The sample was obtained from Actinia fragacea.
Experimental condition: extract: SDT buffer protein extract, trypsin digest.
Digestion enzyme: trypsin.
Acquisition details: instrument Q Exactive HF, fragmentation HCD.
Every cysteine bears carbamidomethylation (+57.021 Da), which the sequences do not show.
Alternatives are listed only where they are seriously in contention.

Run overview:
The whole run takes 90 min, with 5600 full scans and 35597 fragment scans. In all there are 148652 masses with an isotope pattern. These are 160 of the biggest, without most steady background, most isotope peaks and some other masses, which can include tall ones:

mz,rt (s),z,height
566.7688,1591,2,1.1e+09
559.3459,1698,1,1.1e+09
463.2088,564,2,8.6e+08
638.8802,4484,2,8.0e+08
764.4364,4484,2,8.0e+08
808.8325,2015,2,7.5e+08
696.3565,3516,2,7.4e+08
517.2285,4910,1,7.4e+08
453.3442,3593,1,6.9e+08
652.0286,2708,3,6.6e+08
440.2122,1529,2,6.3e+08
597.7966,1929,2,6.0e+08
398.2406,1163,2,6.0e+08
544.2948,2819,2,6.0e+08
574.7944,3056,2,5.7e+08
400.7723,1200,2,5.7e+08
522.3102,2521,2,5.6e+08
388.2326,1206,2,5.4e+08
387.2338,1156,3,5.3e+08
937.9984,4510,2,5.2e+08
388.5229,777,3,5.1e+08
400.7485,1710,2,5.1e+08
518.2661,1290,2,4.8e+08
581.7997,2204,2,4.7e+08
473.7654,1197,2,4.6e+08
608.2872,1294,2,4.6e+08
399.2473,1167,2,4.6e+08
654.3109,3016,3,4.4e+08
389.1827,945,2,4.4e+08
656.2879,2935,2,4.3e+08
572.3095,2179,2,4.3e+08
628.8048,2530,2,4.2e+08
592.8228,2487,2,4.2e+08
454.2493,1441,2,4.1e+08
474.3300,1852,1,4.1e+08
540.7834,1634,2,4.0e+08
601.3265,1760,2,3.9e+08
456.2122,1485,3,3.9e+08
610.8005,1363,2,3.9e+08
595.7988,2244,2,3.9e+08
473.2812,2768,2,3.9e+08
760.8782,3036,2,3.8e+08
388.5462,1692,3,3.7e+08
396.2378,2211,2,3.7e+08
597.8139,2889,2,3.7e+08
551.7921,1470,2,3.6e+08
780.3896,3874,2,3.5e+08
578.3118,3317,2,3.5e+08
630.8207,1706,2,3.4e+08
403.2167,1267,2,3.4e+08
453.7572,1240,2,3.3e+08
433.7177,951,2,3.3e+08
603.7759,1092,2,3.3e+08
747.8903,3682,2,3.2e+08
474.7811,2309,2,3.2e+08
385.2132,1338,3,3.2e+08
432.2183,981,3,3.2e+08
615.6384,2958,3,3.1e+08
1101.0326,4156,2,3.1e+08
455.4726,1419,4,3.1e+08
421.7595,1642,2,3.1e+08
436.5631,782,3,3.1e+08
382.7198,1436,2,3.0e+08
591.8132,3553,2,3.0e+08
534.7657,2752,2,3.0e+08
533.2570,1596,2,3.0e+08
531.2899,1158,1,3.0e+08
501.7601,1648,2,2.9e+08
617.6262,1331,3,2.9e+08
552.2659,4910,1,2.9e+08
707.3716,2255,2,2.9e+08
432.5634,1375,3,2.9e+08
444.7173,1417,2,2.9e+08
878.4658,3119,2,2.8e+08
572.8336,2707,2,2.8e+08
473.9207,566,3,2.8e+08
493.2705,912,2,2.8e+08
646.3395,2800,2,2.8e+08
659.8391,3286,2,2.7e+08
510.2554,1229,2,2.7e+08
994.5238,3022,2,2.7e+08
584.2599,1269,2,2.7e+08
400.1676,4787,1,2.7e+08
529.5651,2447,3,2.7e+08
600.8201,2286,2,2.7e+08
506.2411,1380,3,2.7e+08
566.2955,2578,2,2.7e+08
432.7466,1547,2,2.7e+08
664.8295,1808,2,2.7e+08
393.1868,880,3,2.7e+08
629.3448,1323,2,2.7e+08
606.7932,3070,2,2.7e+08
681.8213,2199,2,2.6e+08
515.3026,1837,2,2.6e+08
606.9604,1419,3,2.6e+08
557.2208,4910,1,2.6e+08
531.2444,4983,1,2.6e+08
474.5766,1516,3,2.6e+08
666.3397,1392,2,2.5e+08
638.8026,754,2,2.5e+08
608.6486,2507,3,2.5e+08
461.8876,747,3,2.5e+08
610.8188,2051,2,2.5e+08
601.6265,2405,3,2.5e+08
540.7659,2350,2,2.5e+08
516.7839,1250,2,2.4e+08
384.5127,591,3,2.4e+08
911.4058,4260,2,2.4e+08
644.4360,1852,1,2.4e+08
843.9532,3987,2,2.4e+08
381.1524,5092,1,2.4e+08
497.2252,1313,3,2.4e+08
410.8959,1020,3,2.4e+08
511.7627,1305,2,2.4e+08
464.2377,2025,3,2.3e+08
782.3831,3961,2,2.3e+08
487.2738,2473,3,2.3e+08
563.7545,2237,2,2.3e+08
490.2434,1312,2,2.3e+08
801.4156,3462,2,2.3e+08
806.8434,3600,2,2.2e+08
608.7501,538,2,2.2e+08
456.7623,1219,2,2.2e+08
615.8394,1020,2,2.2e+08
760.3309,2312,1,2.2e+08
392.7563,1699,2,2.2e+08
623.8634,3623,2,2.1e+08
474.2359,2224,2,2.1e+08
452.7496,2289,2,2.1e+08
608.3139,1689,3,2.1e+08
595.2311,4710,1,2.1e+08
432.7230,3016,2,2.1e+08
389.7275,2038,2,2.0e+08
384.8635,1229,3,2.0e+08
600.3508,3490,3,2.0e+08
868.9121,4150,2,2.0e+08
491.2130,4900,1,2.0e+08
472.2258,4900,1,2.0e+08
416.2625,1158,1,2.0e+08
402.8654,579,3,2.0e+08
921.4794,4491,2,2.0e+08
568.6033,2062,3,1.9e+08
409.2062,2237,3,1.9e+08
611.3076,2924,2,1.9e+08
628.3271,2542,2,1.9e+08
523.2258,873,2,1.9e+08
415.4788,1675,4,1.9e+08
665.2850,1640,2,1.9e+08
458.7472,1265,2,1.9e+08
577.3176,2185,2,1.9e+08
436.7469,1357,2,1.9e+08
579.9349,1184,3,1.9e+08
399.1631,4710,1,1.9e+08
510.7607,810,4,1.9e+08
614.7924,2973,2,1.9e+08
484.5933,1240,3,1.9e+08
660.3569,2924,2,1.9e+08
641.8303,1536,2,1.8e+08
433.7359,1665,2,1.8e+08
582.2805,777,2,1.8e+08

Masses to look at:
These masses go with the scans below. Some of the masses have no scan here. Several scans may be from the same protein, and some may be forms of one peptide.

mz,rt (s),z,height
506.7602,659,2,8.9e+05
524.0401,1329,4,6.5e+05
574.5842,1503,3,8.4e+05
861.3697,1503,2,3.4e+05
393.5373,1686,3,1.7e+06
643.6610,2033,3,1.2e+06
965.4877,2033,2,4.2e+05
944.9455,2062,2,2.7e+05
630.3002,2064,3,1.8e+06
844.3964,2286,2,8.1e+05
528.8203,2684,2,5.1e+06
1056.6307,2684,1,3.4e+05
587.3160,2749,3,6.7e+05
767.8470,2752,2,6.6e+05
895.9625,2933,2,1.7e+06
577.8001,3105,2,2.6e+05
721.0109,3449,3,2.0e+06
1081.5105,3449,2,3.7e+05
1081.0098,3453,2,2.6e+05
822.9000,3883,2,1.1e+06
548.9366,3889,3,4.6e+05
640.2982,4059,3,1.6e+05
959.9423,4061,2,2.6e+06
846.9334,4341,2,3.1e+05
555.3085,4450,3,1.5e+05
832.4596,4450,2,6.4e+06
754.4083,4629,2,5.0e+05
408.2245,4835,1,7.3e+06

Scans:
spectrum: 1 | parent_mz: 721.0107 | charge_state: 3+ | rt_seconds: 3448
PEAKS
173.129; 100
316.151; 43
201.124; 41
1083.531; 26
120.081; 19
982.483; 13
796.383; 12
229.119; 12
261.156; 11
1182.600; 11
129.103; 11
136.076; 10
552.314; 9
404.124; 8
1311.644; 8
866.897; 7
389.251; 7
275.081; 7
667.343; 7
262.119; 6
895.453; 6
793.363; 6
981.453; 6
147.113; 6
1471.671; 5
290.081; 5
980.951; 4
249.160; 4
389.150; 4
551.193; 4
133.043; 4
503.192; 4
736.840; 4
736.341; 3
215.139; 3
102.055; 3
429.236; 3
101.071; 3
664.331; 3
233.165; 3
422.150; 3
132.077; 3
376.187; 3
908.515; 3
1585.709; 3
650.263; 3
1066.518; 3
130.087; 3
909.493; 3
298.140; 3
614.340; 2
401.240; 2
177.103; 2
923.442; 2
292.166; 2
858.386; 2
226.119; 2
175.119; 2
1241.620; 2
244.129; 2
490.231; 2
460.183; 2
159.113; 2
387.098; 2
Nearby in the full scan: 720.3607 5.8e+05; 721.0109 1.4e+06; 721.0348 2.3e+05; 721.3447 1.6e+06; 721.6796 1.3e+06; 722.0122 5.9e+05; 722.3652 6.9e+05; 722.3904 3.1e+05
Proposed peptides:
1. SLDLFNCEVTSVEDYKNK (99%)
Protein: Acidic leucine-rich nuclear phosphoprotein 32 family member B-like (LOC116288169, A0A6P8HDY6, Actinia tenebrosa)
Peak annotations: immonium E 102.055, immonium F 120.081, y1-H2O 129.103, y1-NH3 130.087, immonium C(cam) 133.043, immonium Y 136.076, y1 147.113, a2 173.129, b2 201.124, internal LD 229.119, y2-NH3 244.129, y2 261.156, internal FN 262.119, internal NC 275.081, internal CE 290.081, internal YK 292.166, b3-H2O 298.140, b3 316.151, internal DLF 376.187, internal CEV 389.150, y3 389.251, a4 401.240, internal NCE 404.124, internal FNC 422.150, b4 429.236, internal DLFN 490.231, internal NCEV 503.192, internal FNCE 551.193, y4 552.314, y5 667.343, y12++ 736.341, y12++ iso1 736.840, y13++ 793.363, y6 796.383, y14-NH3++ 858.386, y14++ 866.897, y7 895.453, y15++ 923.442, y16++ 980.951, y16++ iso1 981.453, y8 982.483, y9 1083.531, y10 1182.600, y11 1311.644, y12 1471.671, y13 1585.709

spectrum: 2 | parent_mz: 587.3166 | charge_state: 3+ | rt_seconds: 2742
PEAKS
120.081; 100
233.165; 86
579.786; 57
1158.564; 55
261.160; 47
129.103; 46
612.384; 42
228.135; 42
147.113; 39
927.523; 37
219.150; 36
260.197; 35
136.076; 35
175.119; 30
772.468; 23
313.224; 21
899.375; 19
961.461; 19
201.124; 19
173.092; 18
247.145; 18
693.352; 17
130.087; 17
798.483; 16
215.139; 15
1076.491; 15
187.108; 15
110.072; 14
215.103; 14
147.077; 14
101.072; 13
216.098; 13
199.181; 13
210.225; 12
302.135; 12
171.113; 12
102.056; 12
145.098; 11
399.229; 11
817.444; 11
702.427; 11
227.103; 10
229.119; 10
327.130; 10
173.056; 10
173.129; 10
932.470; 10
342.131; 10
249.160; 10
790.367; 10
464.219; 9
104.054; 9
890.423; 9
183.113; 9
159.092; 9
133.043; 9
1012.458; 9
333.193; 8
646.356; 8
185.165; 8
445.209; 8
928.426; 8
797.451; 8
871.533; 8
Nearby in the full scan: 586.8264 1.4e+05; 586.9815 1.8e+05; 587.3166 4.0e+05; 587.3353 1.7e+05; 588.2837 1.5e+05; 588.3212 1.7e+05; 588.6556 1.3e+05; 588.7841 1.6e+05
Proposed peptides:
1. IFIGGLPEDAKQDDIK selected as M+1 (90%)
Protein: Heterogeneous nuclear ribonucleoprotein A1-like (LOC116292888, A0A6P8HM69, Actinia tenebrosa)
Peak annotations: immonium Q 101.072, immonium E 102.056, immonium F 120.081, y1-H2O 129.103, y1-NH3 130.087, y1 147.113, internal IGG 228.135, a2 233.165, y2 260.197, b2 261.160, internal PED 342.131, y10++ 579.786, y13++ 693.352, y7 817.444, y8 932.470, y10 1158.564

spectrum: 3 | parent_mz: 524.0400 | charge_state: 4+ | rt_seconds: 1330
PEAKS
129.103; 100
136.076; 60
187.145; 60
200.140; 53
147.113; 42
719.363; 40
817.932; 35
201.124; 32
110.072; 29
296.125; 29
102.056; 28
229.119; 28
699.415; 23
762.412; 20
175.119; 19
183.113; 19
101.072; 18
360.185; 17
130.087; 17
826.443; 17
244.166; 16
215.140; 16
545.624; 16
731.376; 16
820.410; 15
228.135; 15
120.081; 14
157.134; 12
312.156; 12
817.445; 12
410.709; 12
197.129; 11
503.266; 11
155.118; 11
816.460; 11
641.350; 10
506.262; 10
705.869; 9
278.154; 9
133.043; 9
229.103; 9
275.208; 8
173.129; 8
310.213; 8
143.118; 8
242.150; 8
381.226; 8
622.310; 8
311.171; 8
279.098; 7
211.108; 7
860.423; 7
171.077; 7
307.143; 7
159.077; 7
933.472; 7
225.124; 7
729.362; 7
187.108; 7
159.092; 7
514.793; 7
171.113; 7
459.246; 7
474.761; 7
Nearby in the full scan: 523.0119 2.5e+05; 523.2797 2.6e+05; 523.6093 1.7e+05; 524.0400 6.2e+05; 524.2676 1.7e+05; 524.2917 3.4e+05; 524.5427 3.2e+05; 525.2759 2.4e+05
Proposed peptides:
1. NLTIQLEEAHKGNEQLKK (90%)
Protein: GRIP and coiled-coil domain-containing protein 2-like (LOC116301995, A0A6P8IJG5, Actinia tenebrosa)
Peak annotations: immonium Q 101.072, immonium E 102.056, immonium H 110.072, y1-H2O 129.103, y1-NH3 130.087, y1 147.113, a2 200.140, b2-NH3 211.108, b2 228.135, y2 275.208, b3-H2O 311.171, b3-NH3 312.156, y11++ 641.350, y12++ 705.869, y13++ 762.412, y7 816.460, y14-H2O++ 817.445, y14-NH3++ 817.932, y14++ 826.443

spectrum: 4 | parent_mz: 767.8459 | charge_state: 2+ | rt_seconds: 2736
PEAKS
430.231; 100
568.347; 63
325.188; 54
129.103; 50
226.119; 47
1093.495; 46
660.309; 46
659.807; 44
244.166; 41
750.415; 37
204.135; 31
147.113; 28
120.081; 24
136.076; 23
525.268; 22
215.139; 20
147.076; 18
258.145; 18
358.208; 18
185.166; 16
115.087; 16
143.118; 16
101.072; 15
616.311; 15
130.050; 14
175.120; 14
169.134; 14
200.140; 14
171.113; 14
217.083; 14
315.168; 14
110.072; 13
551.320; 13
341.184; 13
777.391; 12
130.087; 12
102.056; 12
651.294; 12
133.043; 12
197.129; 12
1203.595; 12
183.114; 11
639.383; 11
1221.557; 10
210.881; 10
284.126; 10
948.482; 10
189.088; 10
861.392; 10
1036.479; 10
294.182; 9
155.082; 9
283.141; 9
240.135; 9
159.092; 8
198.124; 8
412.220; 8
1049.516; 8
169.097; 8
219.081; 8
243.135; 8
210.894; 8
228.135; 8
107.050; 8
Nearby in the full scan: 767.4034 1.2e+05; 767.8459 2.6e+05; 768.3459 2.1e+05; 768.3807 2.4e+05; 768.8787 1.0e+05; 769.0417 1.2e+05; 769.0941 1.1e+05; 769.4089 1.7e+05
Proposed peptides:
1. DTPQGGSEFWPEGK (99%)
Protein: Uncharacterized protein LOC116300244 (LOC116300244, A0A6P8IA23, Actinia tenebrosa)
Peak annotations: immonium Q 101.072, immonium E 102.056, immonium F 120.081, y1-H2O 129.103, y1-NH3 130.087, y1 147.113, immonium W 159.092, a2 189.088, y2 204.135, b2 217.083, internal PQG 283.141, internal PEG 284.126, y3-H2O 315.168, y4-H2O 412.220, y4 430.231, y5 616.311, y12-NH3++ 651.294, y12++ 659.807, y12++ iso1 660.309, y9 1036.479, y10 1093.495, y11 1221.557

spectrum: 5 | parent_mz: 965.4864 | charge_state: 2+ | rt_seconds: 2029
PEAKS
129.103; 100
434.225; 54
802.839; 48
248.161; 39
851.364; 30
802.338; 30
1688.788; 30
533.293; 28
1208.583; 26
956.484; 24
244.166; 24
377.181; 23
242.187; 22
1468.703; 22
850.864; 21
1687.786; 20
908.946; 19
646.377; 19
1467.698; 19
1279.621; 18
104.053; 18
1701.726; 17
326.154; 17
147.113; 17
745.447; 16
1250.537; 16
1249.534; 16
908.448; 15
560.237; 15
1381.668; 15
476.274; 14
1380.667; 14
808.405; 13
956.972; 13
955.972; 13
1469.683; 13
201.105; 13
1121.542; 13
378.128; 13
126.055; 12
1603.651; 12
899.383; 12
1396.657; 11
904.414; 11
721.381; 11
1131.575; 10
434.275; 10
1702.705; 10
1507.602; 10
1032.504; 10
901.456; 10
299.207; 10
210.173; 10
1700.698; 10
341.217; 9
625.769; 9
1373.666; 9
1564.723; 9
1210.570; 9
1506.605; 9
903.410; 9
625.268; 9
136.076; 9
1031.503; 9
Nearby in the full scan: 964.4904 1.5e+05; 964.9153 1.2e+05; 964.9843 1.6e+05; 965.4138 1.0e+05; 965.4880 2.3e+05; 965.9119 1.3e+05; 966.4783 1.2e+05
Proposed peptides:
1. LKGYSTASCTDVLVGETK selected as M+1 (99%)
Protein: Protein FAM151A-like (LOC116290934, A0A6P8HDZ8, Actinia tenebrosa)
Peak annotations: y1-H2O 129.103, immonium Y 136.076, y1 147.113, b2 242.187, y2 248.161, b3 299.207, y4 434.225, y5 533.293, y6 646.377, b7 721.381, y7 745.447, y17++ 908.448, y17++ iso1 908.946, p-H2O++ 955.972, y10 1121.542, y11 1208.583, y12 1279.621, y13 1380.667, y13 iso1 1381.668, y14 1467.698, y14 iso1 1468.703, y16 1687.786, y16 iso1 1688.788

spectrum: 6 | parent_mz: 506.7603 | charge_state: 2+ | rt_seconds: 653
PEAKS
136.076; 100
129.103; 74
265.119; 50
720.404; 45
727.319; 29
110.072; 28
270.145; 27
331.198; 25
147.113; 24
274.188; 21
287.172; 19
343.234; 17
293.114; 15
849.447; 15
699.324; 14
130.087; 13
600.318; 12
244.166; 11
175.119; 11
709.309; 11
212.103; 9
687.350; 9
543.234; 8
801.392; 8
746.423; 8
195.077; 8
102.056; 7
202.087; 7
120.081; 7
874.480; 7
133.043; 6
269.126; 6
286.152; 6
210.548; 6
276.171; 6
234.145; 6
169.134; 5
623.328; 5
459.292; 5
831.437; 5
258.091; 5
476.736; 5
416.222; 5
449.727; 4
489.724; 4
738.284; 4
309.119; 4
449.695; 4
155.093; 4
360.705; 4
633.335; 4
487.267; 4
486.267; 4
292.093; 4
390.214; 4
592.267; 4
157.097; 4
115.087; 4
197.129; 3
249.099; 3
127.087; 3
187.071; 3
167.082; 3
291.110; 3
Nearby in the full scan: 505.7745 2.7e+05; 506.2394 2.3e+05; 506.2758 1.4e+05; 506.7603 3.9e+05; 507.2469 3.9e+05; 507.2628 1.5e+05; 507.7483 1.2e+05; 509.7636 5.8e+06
Proposed peptides:
1. YEGGFKPSK (99%)
Protein: Protein FAM151A-like (LOC116290934, A0A6P8HDZ8, Actinia tenebrosa)
Peak annotations: immonium E 102.056, immonium F 120.081, y1-H2O 129.103, y1-NH3 130.087, immonium Y 136.076, y1 147.113, internal EG 187.071, y2 234.145, a2 265.119, internal FK 276.171, b2 293.114, y3 331.198, y7++ 360.705, internal GGFK 390.214, y8-H2O++ 416.222, y4 459.292, y7 720.404, y8-H2O 831.437, y8 849.447

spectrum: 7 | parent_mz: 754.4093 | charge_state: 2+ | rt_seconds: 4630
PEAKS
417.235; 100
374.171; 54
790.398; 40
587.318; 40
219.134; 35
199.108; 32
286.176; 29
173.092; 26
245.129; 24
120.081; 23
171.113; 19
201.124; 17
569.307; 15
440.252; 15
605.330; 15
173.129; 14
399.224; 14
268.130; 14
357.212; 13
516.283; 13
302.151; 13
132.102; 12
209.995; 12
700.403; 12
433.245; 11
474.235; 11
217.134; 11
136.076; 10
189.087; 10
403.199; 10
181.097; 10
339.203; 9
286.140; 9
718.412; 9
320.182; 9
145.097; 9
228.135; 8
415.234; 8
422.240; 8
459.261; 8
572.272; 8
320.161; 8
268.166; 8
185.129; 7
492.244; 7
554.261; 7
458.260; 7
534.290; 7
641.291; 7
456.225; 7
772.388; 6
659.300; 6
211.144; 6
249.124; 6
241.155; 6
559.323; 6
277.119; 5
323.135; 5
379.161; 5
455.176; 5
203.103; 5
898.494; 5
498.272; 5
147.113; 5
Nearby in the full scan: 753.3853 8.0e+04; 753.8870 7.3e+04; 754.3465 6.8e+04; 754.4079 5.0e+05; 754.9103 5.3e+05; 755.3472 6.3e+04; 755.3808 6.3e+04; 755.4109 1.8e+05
Proposed peptides:
1. TALATFIPFEPTSI (99%)
Protein: Heterogeneous nuclear ribonucleoprotein A1-like (LOC116292888, A0A6P8HM69, Actinia tenebrosa)
Peak annotations: immonium F 120.081, y1 132.102, a2 145.097, internal PT-CO 171.113, b2 173.092, internal PT-H2O 181.097, internal AL 185.129, internal TS 189.087, internal PT 199.108, y2-H2O 201.124, internal IP 211.144, internal PF-CO 217.134, y2 219.134, internal PF 245.129, internal TF 249.124, internal PTS-H2O 268.130, b3-H2O 268.166, internal FE 277.119, internal PTS 286.140, b3 286.176, internal ATF-H2O 302.151, internal ATF 320.161, y3 320.182, b4-H2O 339.203, b4 357.212, internal PFE 374.171, y4-H2O 399.224, y4 417.235, internal LATF 433.245, b5-H2O 440.252, b5 458.260, internal TFIP 459.261, internal PFEPT 572.272, b6-H2O 587.318, b6 605.330, internal PFEPTS 659.300, b7-H2O 700.403, b7 718.412, y7-H2O 772.388, y7 790.398

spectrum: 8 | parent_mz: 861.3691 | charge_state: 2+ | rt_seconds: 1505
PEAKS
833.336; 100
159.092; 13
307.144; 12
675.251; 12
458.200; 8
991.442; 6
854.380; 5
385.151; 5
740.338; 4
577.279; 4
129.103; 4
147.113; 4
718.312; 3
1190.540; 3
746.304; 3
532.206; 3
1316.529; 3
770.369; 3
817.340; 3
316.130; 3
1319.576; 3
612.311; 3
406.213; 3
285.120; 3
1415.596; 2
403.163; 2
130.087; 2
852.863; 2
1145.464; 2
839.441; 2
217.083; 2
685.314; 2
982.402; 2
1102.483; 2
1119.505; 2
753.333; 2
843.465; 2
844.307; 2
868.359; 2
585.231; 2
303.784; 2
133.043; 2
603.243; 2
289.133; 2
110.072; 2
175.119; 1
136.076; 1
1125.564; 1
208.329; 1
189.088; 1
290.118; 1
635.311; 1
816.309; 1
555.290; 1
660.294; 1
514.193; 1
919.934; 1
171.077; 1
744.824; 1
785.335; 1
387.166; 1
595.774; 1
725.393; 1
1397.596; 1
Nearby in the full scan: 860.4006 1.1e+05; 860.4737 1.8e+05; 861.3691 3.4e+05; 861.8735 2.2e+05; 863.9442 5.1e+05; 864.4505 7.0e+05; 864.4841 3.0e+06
Proposed peptides:
1. DTWEAQHNYGNVCK (99%)
Protein: GRIP and coiled-coil domain-containing protein 2-like (LOC116301995, A0A6P8IJG5, Actinia tenebrosa)
Peak annotations: immonium H 110.072, y1-H2O 129.103, y1-NH3 130.087, immonium C(cam) 133.043, immonium Y 136.076, y1 147.113, immonium W 159.092, a2 189.088, b2 217.083, y2-H2O 289.133, y2-NH3 290.118, y2 307.144, b3-H2O 385.151, internal WEA 387.166, b3 403.163, y3 406.213, b4-H2O 514.193, b4 532.206, y5 577.279, b5-H2O 585.231, y10++ 595.774, b5 603.243, y11++ 660.294, y6 740.338, y12-NH3++ 744.824, y12++ 753.333, p-NH3++ 852.863, y7 854.380, b7 868.359, b8 982.402, y8 991.442, y9-NH3 1102.483, y9 1119.505, b9 1145.464, y10 1190.540, b11 1316.529, y11 1319.576, b12-H2O 1397.596, b12 1415.596

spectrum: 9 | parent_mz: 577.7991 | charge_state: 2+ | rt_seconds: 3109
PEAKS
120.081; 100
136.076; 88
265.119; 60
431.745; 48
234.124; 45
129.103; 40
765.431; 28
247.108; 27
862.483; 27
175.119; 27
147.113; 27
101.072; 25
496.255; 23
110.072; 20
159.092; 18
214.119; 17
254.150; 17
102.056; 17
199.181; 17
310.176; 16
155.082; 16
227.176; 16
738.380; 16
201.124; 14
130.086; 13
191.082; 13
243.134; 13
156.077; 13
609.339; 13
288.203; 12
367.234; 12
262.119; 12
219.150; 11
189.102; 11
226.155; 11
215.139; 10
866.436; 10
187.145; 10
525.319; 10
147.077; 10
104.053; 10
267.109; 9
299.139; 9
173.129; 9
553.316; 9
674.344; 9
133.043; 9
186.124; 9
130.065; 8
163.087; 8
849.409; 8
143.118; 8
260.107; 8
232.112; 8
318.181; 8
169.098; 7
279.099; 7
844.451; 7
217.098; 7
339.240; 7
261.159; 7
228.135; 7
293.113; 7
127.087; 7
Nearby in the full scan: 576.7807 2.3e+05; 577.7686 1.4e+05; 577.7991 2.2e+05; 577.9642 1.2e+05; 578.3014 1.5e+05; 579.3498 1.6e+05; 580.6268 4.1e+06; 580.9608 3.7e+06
Proposed peptides:
1. EYPGVIWYK (99%)
Protein: ubiquitinyl hydrolase 1 (LOC116288520, A0A6P8H4A9, Actinia tenebrosa)
Peak annotations: a1 102.056, y1-H2O 129.103, y1-NH3 130.086, immonium Y 136.076, y1 147.113, immonium W 159.092, internal PGV 254.150, a2 265.119, b2 293.113, y2 310.176, internal PGVI 367.234, y7++ 431.745, y3 496.255, internal PGVIW 553.316, y4 609.339, y6 765.431, y7 862.483

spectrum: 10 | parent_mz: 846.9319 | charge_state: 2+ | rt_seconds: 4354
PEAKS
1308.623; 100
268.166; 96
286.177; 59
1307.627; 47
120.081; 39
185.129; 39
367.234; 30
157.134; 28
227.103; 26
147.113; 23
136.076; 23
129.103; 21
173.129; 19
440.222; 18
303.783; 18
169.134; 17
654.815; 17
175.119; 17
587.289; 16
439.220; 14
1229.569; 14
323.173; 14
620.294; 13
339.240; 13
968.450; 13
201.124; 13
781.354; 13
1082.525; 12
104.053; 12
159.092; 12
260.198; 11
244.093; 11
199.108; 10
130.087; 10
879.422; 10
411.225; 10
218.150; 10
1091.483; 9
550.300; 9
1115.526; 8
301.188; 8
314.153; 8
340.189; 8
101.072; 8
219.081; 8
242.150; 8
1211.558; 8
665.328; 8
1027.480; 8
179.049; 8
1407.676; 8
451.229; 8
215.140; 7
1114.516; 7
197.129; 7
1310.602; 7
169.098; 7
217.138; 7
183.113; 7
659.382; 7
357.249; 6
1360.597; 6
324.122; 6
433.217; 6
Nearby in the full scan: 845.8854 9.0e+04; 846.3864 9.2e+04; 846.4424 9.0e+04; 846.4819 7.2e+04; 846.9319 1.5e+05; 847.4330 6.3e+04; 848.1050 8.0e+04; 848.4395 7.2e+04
Proposed peptides: unknown

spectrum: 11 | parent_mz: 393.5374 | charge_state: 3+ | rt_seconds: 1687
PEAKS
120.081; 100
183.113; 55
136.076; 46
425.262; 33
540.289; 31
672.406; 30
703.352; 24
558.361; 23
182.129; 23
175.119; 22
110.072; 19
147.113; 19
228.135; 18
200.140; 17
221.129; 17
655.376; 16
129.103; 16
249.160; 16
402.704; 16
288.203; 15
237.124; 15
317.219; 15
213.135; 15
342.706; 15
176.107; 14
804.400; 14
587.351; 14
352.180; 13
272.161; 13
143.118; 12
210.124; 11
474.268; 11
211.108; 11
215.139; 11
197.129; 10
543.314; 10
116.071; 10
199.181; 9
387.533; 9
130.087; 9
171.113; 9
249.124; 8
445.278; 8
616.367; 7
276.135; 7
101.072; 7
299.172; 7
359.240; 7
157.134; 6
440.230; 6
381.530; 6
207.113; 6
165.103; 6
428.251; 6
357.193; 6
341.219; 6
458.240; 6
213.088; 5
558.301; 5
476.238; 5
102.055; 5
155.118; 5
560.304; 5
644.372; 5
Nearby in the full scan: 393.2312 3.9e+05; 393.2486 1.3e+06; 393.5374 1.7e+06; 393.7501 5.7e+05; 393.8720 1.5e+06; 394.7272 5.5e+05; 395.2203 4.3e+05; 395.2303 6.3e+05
Proposed peptides:
1. QVFTYDHLR (99%)
Protein: F-actin-capping protein subunit alpha (LOC116307558, A0A6P8JA57, Actinia tenebrosa)
Peak annotations: a1 101.072, immonium H 110.072, immonium F 120.081, immonium Y 136.076, y1 175.119, a2 200.140, b2-H2O 210.124, b2-NH3 211.108, y3++ 213.135, internal FT-CO 221.129, b2 228.135, internal FT 249.124, y2 288.203, y5++ 352.180, b3-H2O 357.193, p-H2O+++ 387.533, y6++ 402.704, y3 425.262, b4-H2O 458.240, y7++ 476.238, y4 540.289, y5 703.352, y6 804.400

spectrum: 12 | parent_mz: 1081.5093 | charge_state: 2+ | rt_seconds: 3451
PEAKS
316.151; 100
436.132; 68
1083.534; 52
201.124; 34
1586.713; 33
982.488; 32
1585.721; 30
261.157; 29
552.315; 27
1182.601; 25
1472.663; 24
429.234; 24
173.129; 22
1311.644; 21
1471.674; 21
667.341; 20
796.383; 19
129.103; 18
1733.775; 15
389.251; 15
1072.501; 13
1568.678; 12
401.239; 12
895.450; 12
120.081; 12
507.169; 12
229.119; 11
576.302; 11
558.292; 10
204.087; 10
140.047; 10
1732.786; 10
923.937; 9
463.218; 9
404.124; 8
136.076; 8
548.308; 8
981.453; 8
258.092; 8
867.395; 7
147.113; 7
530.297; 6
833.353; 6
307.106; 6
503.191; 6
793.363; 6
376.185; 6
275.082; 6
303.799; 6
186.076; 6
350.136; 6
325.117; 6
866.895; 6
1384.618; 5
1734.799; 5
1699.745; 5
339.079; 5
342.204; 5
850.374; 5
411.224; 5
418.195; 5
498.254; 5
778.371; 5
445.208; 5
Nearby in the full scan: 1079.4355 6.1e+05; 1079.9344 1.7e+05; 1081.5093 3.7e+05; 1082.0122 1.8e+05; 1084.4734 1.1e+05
Proposed peptides:
1. SLDLFNCEVTSVEDYKNK selected as M+1 (99%)
Protein: Acidic leucine-rich nuclear phosphoprotein 32 family member B-like (LOC116288169, A0A6P8HDY6, Actinia tenebrosa)
Peak annotations: immonium F 120.081, y1-H2O 129.103, immonium Y 136.076, y1 147.113, a2 173.129, b2 201.124, internal LD 229.119, y2 261.157, internal NC 275.082, b3 316.151, internal LDL 342.204, internal DLF 376.185, y3 389.251, a4 401.239, internal NCE 404.124, b4-H2O 411.224, b4 429.234, internal NCEV 503.191, a5 548.308, y4 552.315, b5-H2O 558.292, b5 576.302, y5 667.341, y6-H2O 778.371, y13++ 793.363, y6 796.383, b7-NH3 833.353, b7 850.374, y14++ 866.895, y14++ iso1 867.395, y7 895.450, y8 982.488, p-NH3++ 1072.501, y9 1083.534, y10 1182.601, y11 1311.644, y12 1471.674, y13-NH3 1568.678, y13 1585.721, y13 iso1 1586.713, y14 1732.786, y14 iso1 1733.775

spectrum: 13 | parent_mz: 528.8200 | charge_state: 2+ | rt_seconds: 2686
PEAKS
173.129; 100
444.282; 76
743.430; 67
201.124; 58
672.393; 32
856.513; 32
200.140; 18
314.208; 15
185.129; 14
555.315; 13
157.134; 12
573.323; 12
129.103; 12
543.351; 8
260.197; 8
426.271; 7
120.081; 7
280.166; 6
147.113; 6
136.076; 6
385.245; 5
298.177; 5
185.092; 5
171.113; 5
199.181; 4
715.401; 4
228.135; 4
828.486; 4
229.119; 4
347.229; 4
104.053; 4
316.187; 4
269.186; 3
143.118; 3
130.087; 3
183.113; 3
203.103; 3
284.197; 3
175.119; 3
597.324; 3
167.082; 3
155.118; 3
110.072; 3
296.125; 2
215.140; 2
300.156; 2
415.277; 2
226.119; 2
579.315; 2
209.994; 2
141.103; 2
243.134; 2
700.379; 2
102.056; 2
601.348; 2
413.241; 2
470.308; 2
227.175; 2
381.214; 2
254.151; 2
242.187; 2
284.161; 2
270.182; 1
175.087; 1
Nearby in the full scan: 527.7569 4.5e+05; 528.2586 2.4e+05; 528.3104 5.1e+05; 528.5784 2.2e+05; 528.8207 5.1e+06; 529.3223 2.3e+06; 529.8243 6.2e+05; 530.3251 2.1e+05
Proposed peptides:
1. SLIAVEPSLK (99%)
Protein: Protein FAM151A-like (LOC116290934, A0A6P8HDZ8, Actinia tenebrosa)
Peak annotations: immonium E 102.056, y1-H2O 129.103, y1-NH3 130.087, internal AV-CO 143.118, y1 147.113, internal IA-CO 157.134, internal PS-H2O 167.082, internal AV 171.113, a2 173.129, b2-H2O 183.113, internal PS 185.092, internal IA 185.129, internal LI-CO 199.181, b2 201.124, internal LI 227.175, internal VE 229.119, y2-H2O 242.187, y2 260.197, internal PSL-H2O 280.166, internal IAV 284.197, internal PSL 298.177, internal AVE 300.156, b3 314.208, y3 347.229, b4 385.245, internal IAVE 413.241, y4-H2O 426.271, y4 444.282, y5-H2O 555.315, y5 573.323, y6 672.393, y7 743.430, y8 856.513

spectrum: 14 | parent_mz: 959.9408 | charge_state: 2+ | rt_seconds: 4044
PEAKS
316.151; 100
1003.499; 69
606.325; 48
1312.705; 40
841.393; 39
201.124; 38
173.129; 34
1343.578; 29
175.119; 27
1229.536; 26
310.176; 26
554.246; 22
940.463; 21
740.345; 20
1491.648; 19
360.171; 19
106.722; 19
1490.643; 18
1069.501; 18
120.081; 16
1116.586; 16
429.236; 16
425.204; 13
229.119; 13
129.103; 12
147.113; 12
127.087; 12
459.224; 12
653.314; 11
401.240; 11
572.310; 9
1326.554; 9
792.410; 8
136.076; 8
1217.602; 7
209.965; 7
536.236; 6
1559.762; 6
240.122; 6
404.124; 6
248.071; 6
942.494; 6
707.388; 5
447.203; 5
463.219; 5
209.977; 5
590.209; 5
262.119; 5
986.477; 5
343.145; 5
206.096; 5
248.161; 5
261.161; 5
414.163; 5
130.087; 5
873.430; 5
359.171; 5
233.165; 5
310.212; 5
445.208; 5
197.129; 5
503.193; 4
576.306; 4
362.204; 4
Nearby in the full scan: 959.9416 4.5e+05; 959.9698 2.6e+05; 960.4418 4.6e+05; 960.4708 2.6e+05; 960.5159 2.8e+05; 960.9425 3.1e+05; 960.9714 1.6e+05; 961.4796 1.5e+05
Relative to scan 1, this peptide measures about 242.14 Da lighter. Recurring here: that scan's b2, b3, b4 and y1. Shifted by that mass: that scan's y4 to 310.176 (y2 here), y5 to 425.204 (y3 here), y6 to 554.246 (y4 here), y7 to 653.314 (y5 here), y8 to 740.345 (y6 here).
Proposed peptides:
1. SLDLFNCEVTSVEDYK (99%)
Protein: Acidic leucine-rich nuclear phosphoprotein 32 family member B-like (LOC116288169, A0A6P8HDY6, Actinia tenebrosa)
Peak annotations: immonium F 120.081, y1-H2O 129.103, y1-NH3 130.087, immonium Y 136.076, y1 147.113, a2 173.129, b2 201.124, internal LD 229.119, internal LF-CO 233.165, internal LF 261.161, internal FN 262.119, y2 310.176, b3 316.151, a4 401.240, internal NCE 404.124, y3 425.204, b4 429.236, internal NCEV 503.193, y4-H2O 536.236, y4 554.246, b5 576.306, y5 653.314, y6 740.345, y7 841.393, y8 940.463, y9 1069.501, y10 1229.536, y11-NH3 1326.554, y11 1343.578, y12 1490.643, y12 iso1 1491.648

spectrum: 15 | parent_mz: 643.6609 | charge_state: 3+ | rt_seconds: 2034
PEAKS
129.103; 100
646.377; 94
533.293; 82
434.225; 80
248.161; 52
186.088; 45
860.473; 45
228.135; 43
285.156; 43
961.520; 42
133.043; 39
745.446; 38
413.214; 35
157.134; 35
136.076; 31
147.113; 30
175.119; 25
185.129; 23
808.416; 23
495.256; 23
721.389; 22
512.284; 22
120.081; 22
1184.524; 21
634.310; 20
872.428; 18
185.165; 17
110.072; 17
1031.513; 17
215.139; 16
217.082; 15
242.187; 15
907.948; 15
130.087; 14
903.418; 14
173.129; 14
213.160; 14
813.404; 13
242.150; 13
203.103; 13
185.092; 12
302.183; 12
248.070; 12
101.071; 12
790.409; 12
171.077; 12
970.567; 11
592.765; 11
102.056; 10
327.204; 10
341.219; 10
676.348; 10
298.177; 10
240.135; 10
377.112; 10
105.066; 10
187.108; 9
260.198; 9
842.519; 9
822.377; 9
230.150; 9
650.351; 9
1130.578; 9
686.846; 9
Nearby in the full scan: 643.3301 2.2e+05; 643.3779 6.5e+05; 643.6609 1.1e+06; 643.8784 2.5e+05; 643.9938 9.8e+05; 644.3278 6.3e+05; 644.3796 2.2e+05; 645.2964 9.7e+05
Proposed peptides:
1. LKGYSTASCTDVLVGETK (99%)
Protein: Protein FAM151A-like (LOC116290934, A0A6P8HDZ8, Actinia tenebrosa)
Peak annotations: immonium E 102.056, y1-H2O 129.103, y1-NH3 130.087, immonium C(cam) 133.043, immonium Y 136.076, y1 147.113, internal VL-CO 185.165, internal VL 213.160, internal TD 217.082, y2-H2O 230.150, b2 242.187, internal SC 248.070, y2 248.161, internal CTD 377.112, y4 434.225, y5 533.293, b11++ 592.765, y6 646.377, b6 650.351, b7 721.389, y7 745.446, b8-H2O 790.409, b8 808.416, y8 860.473, y9 961.520, b11 1184.524

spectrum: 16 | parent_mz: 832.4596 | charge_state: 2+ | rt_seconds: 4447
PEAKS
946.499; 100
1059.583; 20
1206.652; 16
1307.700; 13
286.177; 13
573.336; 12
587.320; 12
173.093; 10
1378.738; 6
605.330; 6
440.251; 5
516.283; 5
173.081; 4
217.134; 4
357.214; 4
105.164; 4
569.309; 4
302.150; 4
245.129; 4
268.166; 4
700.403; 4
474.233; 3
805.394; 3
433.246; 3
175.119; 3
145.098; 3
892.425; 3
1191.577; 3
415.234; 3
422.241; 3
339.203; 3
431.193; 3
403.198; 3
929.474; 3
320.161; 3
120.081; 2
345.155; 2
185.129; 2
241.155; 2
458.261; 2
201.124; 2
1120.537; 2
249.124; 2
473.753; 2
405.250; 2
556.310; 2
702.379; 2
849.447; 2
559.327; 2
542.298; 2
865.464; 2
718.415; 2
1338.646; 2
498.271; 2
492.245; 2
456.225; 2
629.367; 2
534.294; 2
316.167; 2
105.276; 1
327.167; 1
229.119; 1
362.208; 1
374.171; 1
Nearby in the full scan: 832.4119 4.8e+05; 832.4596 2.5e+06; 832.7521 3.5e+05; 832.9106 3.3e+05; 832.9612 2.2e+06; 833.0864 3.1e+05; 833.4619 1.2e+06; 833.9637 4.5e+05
Compared with scan 7, this peptide measures about 156.10 Da heavier. The peaks in common include that scan's b2, b3, b4, b5, b6 and b7. Shifted by that mass: that scan's y4 to 573.336 (y5 here), y7 to 946.499 (y8 here).
Proposed peptides:
1. TALATFIPFEPTSIR (99%)
Protein: Heterogeneous nuclear ribonucleoprotein A1-like (LOC116292888, A0A6P8HM69, Actinia tenebrosa)
Peak annotations: immonium F 120.081, a2 145.098, b2 173.093, y1 175.119, internal AL 185.129, internal SI 201.124, internal PF-CO 217.134, internal PF 245.129, internal TF 249.124, b3-H2O 268.166, b3 286.177, internal ATF-H2O 302.150, internal ATF 320.161, b4-H2O 339.203, b4 357.214, internal TFI 362.208, internal PFE 374.171, internal LATF 433.246, b5-H2O 440.251, b5 458.261, y8++ 473.753, y5-NH3 556.310, y5 573.336, b6-H2O 587.320, b6 605.330, b7-H2O 700.403, y6 702.379, b7 718.415, y7 849.447, y8-NH3 929.474, y8 946.499, y9 1059.583, y10 1206.652, y11 1307.700, y12 1378.738

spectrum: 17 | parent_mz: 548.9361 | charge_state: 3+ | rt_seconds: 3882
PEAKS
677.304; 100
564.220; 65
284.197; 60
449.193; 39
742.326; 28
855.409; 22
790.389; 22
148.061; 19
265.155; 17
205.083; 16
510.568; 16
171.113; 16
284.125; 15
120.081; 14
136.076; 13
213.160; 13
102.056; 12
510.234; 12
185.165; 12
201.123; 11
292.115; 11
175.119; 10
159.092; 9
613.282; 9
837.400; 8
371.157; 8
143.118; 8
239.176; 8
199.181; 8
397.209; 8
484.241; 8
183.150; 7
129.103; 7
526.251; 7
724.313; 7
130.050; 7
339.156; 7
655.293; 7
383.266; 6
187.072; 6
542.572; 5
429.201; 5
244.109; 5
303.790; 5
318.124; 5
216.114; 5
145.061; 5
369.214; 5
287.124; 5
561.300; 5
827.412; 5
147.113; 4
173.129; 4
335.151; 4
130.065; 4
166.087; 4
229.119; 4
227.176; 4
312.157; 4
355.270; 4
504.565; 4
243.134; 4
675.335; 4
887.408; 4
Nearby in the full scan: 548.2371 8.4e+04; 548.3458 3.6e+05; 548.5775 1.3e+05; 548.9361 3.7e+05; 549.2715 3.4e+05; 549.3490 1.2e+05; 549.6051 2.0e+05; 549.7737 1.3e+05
Proposed peptides:
1. SPGEIEELILDNCR (99%)
Protein: Acidic leucine-rich nuclear phosphoprotein 32 family member B-like (LOC116288169, A0A6P8HDY6, Actinia tenebrosa)
Peak annotations: immonium E 102.056, y1 175.119, internal GE 187.072, internal LI-CO 199.181, internal LD-CO 201.123, internal LI 227.176, internal LD 229.119, internal EI 243.134, internal PGE 284.125, y2-NH3 318.124, y2 335.151, y5++ 339.156, b4 371.157, internal PGEI 397.209, internal GEIE 429.201, y3 449.193, b5 484.241, internal PGEIE 526.251, y4 564.220, b6 613.282, internal PGEIEE 655.293, y5 677.304, b7-H2O 724.313, b7 742.326, y6 790.389, a8 827.412, b8-H2O 837.400, b8 855.409

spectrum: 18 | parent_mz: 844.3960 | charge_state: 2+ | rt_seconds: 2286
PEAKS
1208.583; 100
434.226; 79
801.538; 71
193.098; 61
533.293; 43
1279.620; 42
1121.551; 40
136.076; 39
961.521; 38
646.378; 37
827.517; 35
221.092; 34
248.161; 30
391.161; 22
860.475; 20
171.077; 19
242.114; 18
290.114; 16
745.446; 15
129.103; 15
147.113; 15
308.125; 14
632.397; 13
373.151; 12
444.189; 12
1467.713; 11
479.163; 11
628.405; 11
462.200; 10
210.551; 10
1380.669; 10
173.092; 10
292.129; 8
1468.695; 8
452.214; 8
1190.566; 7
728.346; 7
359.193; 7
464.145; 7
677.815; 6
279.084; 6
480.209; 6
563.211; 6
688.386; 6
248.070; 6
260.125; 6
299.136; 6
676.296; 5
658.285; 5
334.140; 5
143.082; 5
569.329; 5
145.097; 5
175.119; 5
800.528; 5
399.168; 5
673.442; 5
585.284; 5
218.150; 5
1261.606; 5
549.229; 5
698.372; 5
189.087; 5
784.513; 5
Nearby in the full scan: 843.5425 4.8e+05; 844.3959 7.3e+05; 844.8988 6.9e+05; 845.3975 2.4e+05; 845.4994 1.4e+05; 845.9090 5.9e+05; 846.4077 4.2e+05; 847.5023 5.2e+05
Relative to scan 15, this peptide measures about 241.18 Da lighter. Shared peaks include scan 15's y1, y2, y4, y5, y6, y7, y8 and y9. Shifted by that mass: scan 15's b7 to 480.209 (b5 here).
Proposed peptides:
1. GYSTASCTDVLVGETK (99%)
Protein: Protein FAM151A-like (LOC116290934, A0A6P8HDZ8, Actinia tenebrosa)
Peak annotations: y1-H2O 129.103, immonium Y 136.076, internal TA-CO 145.097, y1 147.113, internal ST-H2O 171.077, internal TA 173.092, internal ST 189.087, a2 193.098, b2 221.092, internal STA-H2O 242.114, internal SC 248.070, y2 248.161, internal STA 260.125, b3-H2O 290.114, b3 308.125, y3-H2O 359.193, b4-H2O 391.161, y4 434.226, a5 452.214, b5-H2O 462.200, internal SCTD 464.145, b5 480.209, y5 533.293, b6-H2O 549.229, y6 646.378, y7 745.446, y8 860.475, y9 961.521, y10 1121.551, y11-H2O 1190.566, y11 1208.583, y12-H2O 1261.606, y12 1279.620, y13 1380.669, y14 1467.713

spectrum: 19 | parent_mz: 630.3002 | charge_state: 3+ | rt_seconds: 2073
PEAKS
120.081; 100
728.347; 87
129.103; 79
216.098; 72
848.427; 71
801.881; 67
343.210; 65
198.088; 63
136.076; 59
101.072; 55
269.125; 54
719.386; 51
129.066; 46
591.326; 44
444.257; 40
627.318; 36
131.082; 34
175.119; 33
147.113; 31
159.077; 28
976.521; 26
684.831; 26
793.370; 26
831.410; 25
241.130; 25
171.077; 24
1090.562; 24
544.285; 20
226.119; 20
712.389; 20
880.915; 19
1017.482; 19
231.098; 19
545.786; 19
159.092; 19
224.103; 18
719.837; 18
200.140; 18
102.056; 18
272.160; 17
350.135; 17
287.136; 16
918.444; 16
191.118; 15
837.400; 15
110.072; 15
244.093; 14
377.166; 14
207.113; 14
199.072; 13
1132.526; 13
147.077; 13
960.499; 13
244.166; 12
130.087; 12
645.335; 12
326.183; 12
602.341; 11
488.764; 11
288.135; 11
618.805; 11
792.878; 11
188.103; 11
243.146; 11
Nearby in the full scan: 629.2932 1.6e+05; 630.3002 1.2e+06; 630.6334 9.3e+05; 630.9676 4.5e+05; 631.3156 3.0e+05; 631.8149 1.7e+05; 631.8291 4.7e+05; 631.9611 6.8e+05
Proposed peptides:
1. GASAFSDYNKEQFTPAR (99%)
Protein: F-actin-capping protein subunit alpha (LOC116307558, A0A6P8JA57, Actinia tenebrosa)
Peak annotations: a2 101.072, immonium E 102.056, immonium F 120.081, b2 129.066, internal AS-CO 131.082, immonium Y 136.076, internal AS 159.077, y1 175.119, a3 188.103, b3-H2O 198.088, b3 216.098, internal NK 243.146, b4-H2O 269.125, b4 287.136, y3-NH3 326.183, y3 343.210, internal FSD 350.135, y4 444.257, y8++ 488.764, y9++ 545.786, y5 591.326, y10-NH3++ 618.805, y10++ 627.318, y11++ 684.831, y6 719.386, y12-NH3++ 719.837, y12++ 728.347, y13-H2O++ 792.878, y13-NH3++ 793.370, y13++ 801.881, y14++ 837.400, y7 848.427, y15++ 880.915, y8 976.521, y9 1090.562

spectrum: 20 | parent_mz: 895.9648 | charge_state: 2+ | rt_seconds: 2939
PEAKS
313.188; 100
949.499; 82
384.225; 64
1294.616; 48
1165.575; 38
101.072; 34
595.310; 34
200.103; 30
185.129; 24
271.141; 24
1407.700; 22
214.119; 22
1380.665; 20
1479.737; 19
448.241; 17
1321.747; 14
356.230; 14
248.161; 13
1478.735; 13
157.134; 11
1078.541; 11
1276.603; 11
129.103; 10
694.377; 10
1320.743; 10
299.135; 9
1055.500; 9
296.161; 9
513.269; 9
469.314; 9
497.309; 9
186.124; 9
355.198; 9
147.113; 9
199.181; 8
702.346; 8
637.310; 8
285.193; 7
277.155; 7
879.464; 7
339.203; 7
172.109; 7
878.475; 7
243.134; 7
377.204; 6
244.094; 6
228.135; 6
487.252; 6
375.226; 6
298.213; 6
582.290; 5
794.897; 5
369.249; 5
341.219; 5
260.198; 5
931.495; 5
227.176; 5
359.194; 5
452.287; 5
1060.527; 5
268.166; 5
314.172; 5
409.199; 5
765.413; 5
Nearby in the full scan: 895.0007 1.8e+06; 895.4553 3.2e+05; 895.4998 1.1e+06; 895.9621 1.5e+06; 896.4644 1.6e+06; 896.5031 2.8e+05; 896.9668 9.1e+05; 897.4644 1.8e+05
Proposed peptides:
1. LAQALEMENVM(+15.99)LEKR (65%)
2. LAQALEM(+15.99)ENVMLEKR (15%)
3. none of these (20%)
The doubt is over which residue is modified.
Protein: Uncharacterized protein LOC116306087 (LOC116306087, A0A6P8J2X4, Actinia tenebrosa), if the peptide is right
Peak annotations (best match): immonium Q 101.072, a2 157.134, b2 185.129, internal AQA 271.141, a3 285.193, b3-NH3 296.161, b3 313.188, internal ALE 314.172, a4 356.230, b4 384.225, a5 469.314, b5 497.309, y13-H2O++ 794.897, y9 1165.575, y10-H2O 1276.603, y10 1294.616, y11 1407.700, y12 1478.735, y12 iso1 1479.737

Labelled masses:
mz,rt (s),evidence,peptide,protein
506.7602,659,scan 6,YEGGFKPSK,Protein FAM151A-like (A0A6P8HDZ8)
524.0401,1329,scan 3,NLTIQLEEAHKGNEQLKK,GRIP and coiled-coil domain-containing protein 2-like (A0A6P8IJG5)
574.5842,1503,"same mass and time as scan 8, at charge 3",DTWEAQHNYGNVCK,GRIP and coiled-coil domain-containing protein 2-like (A0A6P8IJG5)
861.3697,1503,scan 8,DTWEAQHNYGNVCK,GRIP and coiled-coil domain-containing protein 2-like (A0A6P8IJG5)
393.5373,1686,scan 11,QVFTYDHLR,F-actin-capping protein subunit alpha (A0A6P8JA57)
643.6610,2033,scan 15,LKGYSTASCTDVLVGETK,Protein FAM151A-like (A0A6P8HDZ8)
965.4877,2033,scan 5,LKGYSTASCTDVLVGETK selected as M+1,Protein FAM151A-like (A0A6P8HDZ8)
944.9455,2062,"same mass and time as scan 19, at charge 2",GASAFSDYNKEQFTPAR,F-actin-capping protein subunit alpha (A0A6P8JA57)
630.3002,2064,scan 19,GASAFSDYNKEQFTPAR,F-actin-capping protein subunit alpha (A0A6P8JA57)
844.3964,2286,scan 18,GYSTASCTDVLVGETK,Protein FAM151A-like (A0A6P8HDZ8)
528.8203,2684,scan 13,SLIAVEPSLK,Protein FAM151A-like (A0A6P8HDZ8)
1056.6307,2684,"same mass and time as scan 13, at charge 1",SLIAVEPSLK,Protein FAM151A-like (A0A6P8HDZ8)
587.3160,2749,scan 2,IFIGGLPEDAKQDDIK selected as M+1,Heterogeneous nuclear ribonucleoprotein A1-like (A0A6P8HM69)
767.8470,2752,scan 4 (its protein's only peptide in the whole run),DTPQGGSEFWPEGK,Uncharacterized protein LOC116300244 (A0A6P8IA23) (rests on one peptide)
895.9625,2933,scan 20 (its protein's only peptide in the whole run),LAQALEMENVM(+15.99)LEKR (uncertain),"Uncharacterized protein LOC116306087 (A0A6P8J2X4), if the peptide is right (rests on one peptide)"
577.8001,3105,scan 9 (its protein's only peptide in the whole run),EYPGVIWYK,ubiquitinyl hydrolase 1 (A0A6P8H4A9) (rests on one peptide)
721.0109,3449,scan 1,SLDLFNCEVTSVEDYKNK,Acidic leucine-rich nuclear phosphoprotein 32 family member B-like (A0A6P8HDY6)
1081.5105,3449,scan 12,SLDLFNCEVTSVEDYKNK selected as M+1,Acidic leucine-rich nuclear phosphoprotein 32 family member B-like (A0A6P8HDY6)
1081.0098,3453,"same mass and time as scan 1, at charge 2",SLDLFNCEVTSVEDYKNK,Acidic leucine-rich nuclear phosphoprotein 32 family member B-like (A0A6P8HDY6)
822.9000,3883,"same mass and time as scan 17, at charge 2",SPGEIEELILDNCR,Acidic leucine-rich nuclear phosphoprotein 32 family member B-like (A0A6P8HDY6)
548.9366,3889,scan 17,SPGEIEELILDNCR,Acidic leucine-rich nuclear phosphoprotein 32 family member B-like (A0A6P8HDY6)
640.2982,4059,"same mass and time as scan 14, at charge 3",SLDLFNCEVTSVEDYK,Acidic leucine-rich nuclear phosphoprotein 32 family member B-like (A0A6P8HDY6)
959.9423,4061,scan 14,SLDLFNCEVTSVEDYK,Acidic leucine-rich nuclear phosphoprotein 32 family member B-like (A0A6P8HDY6)
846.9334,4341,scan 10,unlabelled,-
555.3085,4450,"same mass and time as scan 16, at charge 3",TALATFIPFEPTSIR,Heterogeneous nuclear ribonucleoprotein A1-like (A0A6P8HM69)
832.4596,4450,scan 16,TALATFIPFEPTSIR,Heterogeneous nuclear ribonucleoprotein A1-like (A0A6P8HM69)
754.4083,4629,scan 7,TALATFIPFEPTSI,Heterogeneous nuclear ribonucleoprotein A1-like (A0A6P8HM69)
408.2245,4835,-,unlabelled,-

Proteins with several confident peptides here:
- Scans 1, 12, 14 and 17: 3 peptides of Acidic leucine-rich nuclear phosphoprotein 32 family member B-like (LOC116288169, A0A6P8HDY6, Actinia tenebrosa). These scans cover residues 13-26 and 112-129 of its 299 residues.
- Scans 2, 7 and 16: 3 peptides of Heterogeneous nuclear ribonucleoprotein A1-like (LOC116292888, A0A6P8HM69, Actinia tenebrosa). These scans cover residues 106-121 and 453-467 of its 645 residues.
- Scans 3 and 8: 2 peptides of GRIP and coiled-coil domain-containing protein 2-like (LOC116301995, A0A6P8IJG5, Actinia tenebrosa). These scans cover residues 396-413 and 2115-2128 of its 2836 residues.
- Scans 5, 6, 13, 15 and 18: 4 peptides of Protein FAM151A-like (LOC116290934, A0A6P8HDZ8, Actinia tenebrosa). These scans cover residues 117-126, 304-321 and 451-459 of its 512 residues.
- Scans 11 and 19: 2 peptides of F-actin-capping protein subunit alpha (LOC116307558, A0A6P8JA57, Actinia tenebrosa). These scans cover residues 50-66 and 94-102 of its 289 residues.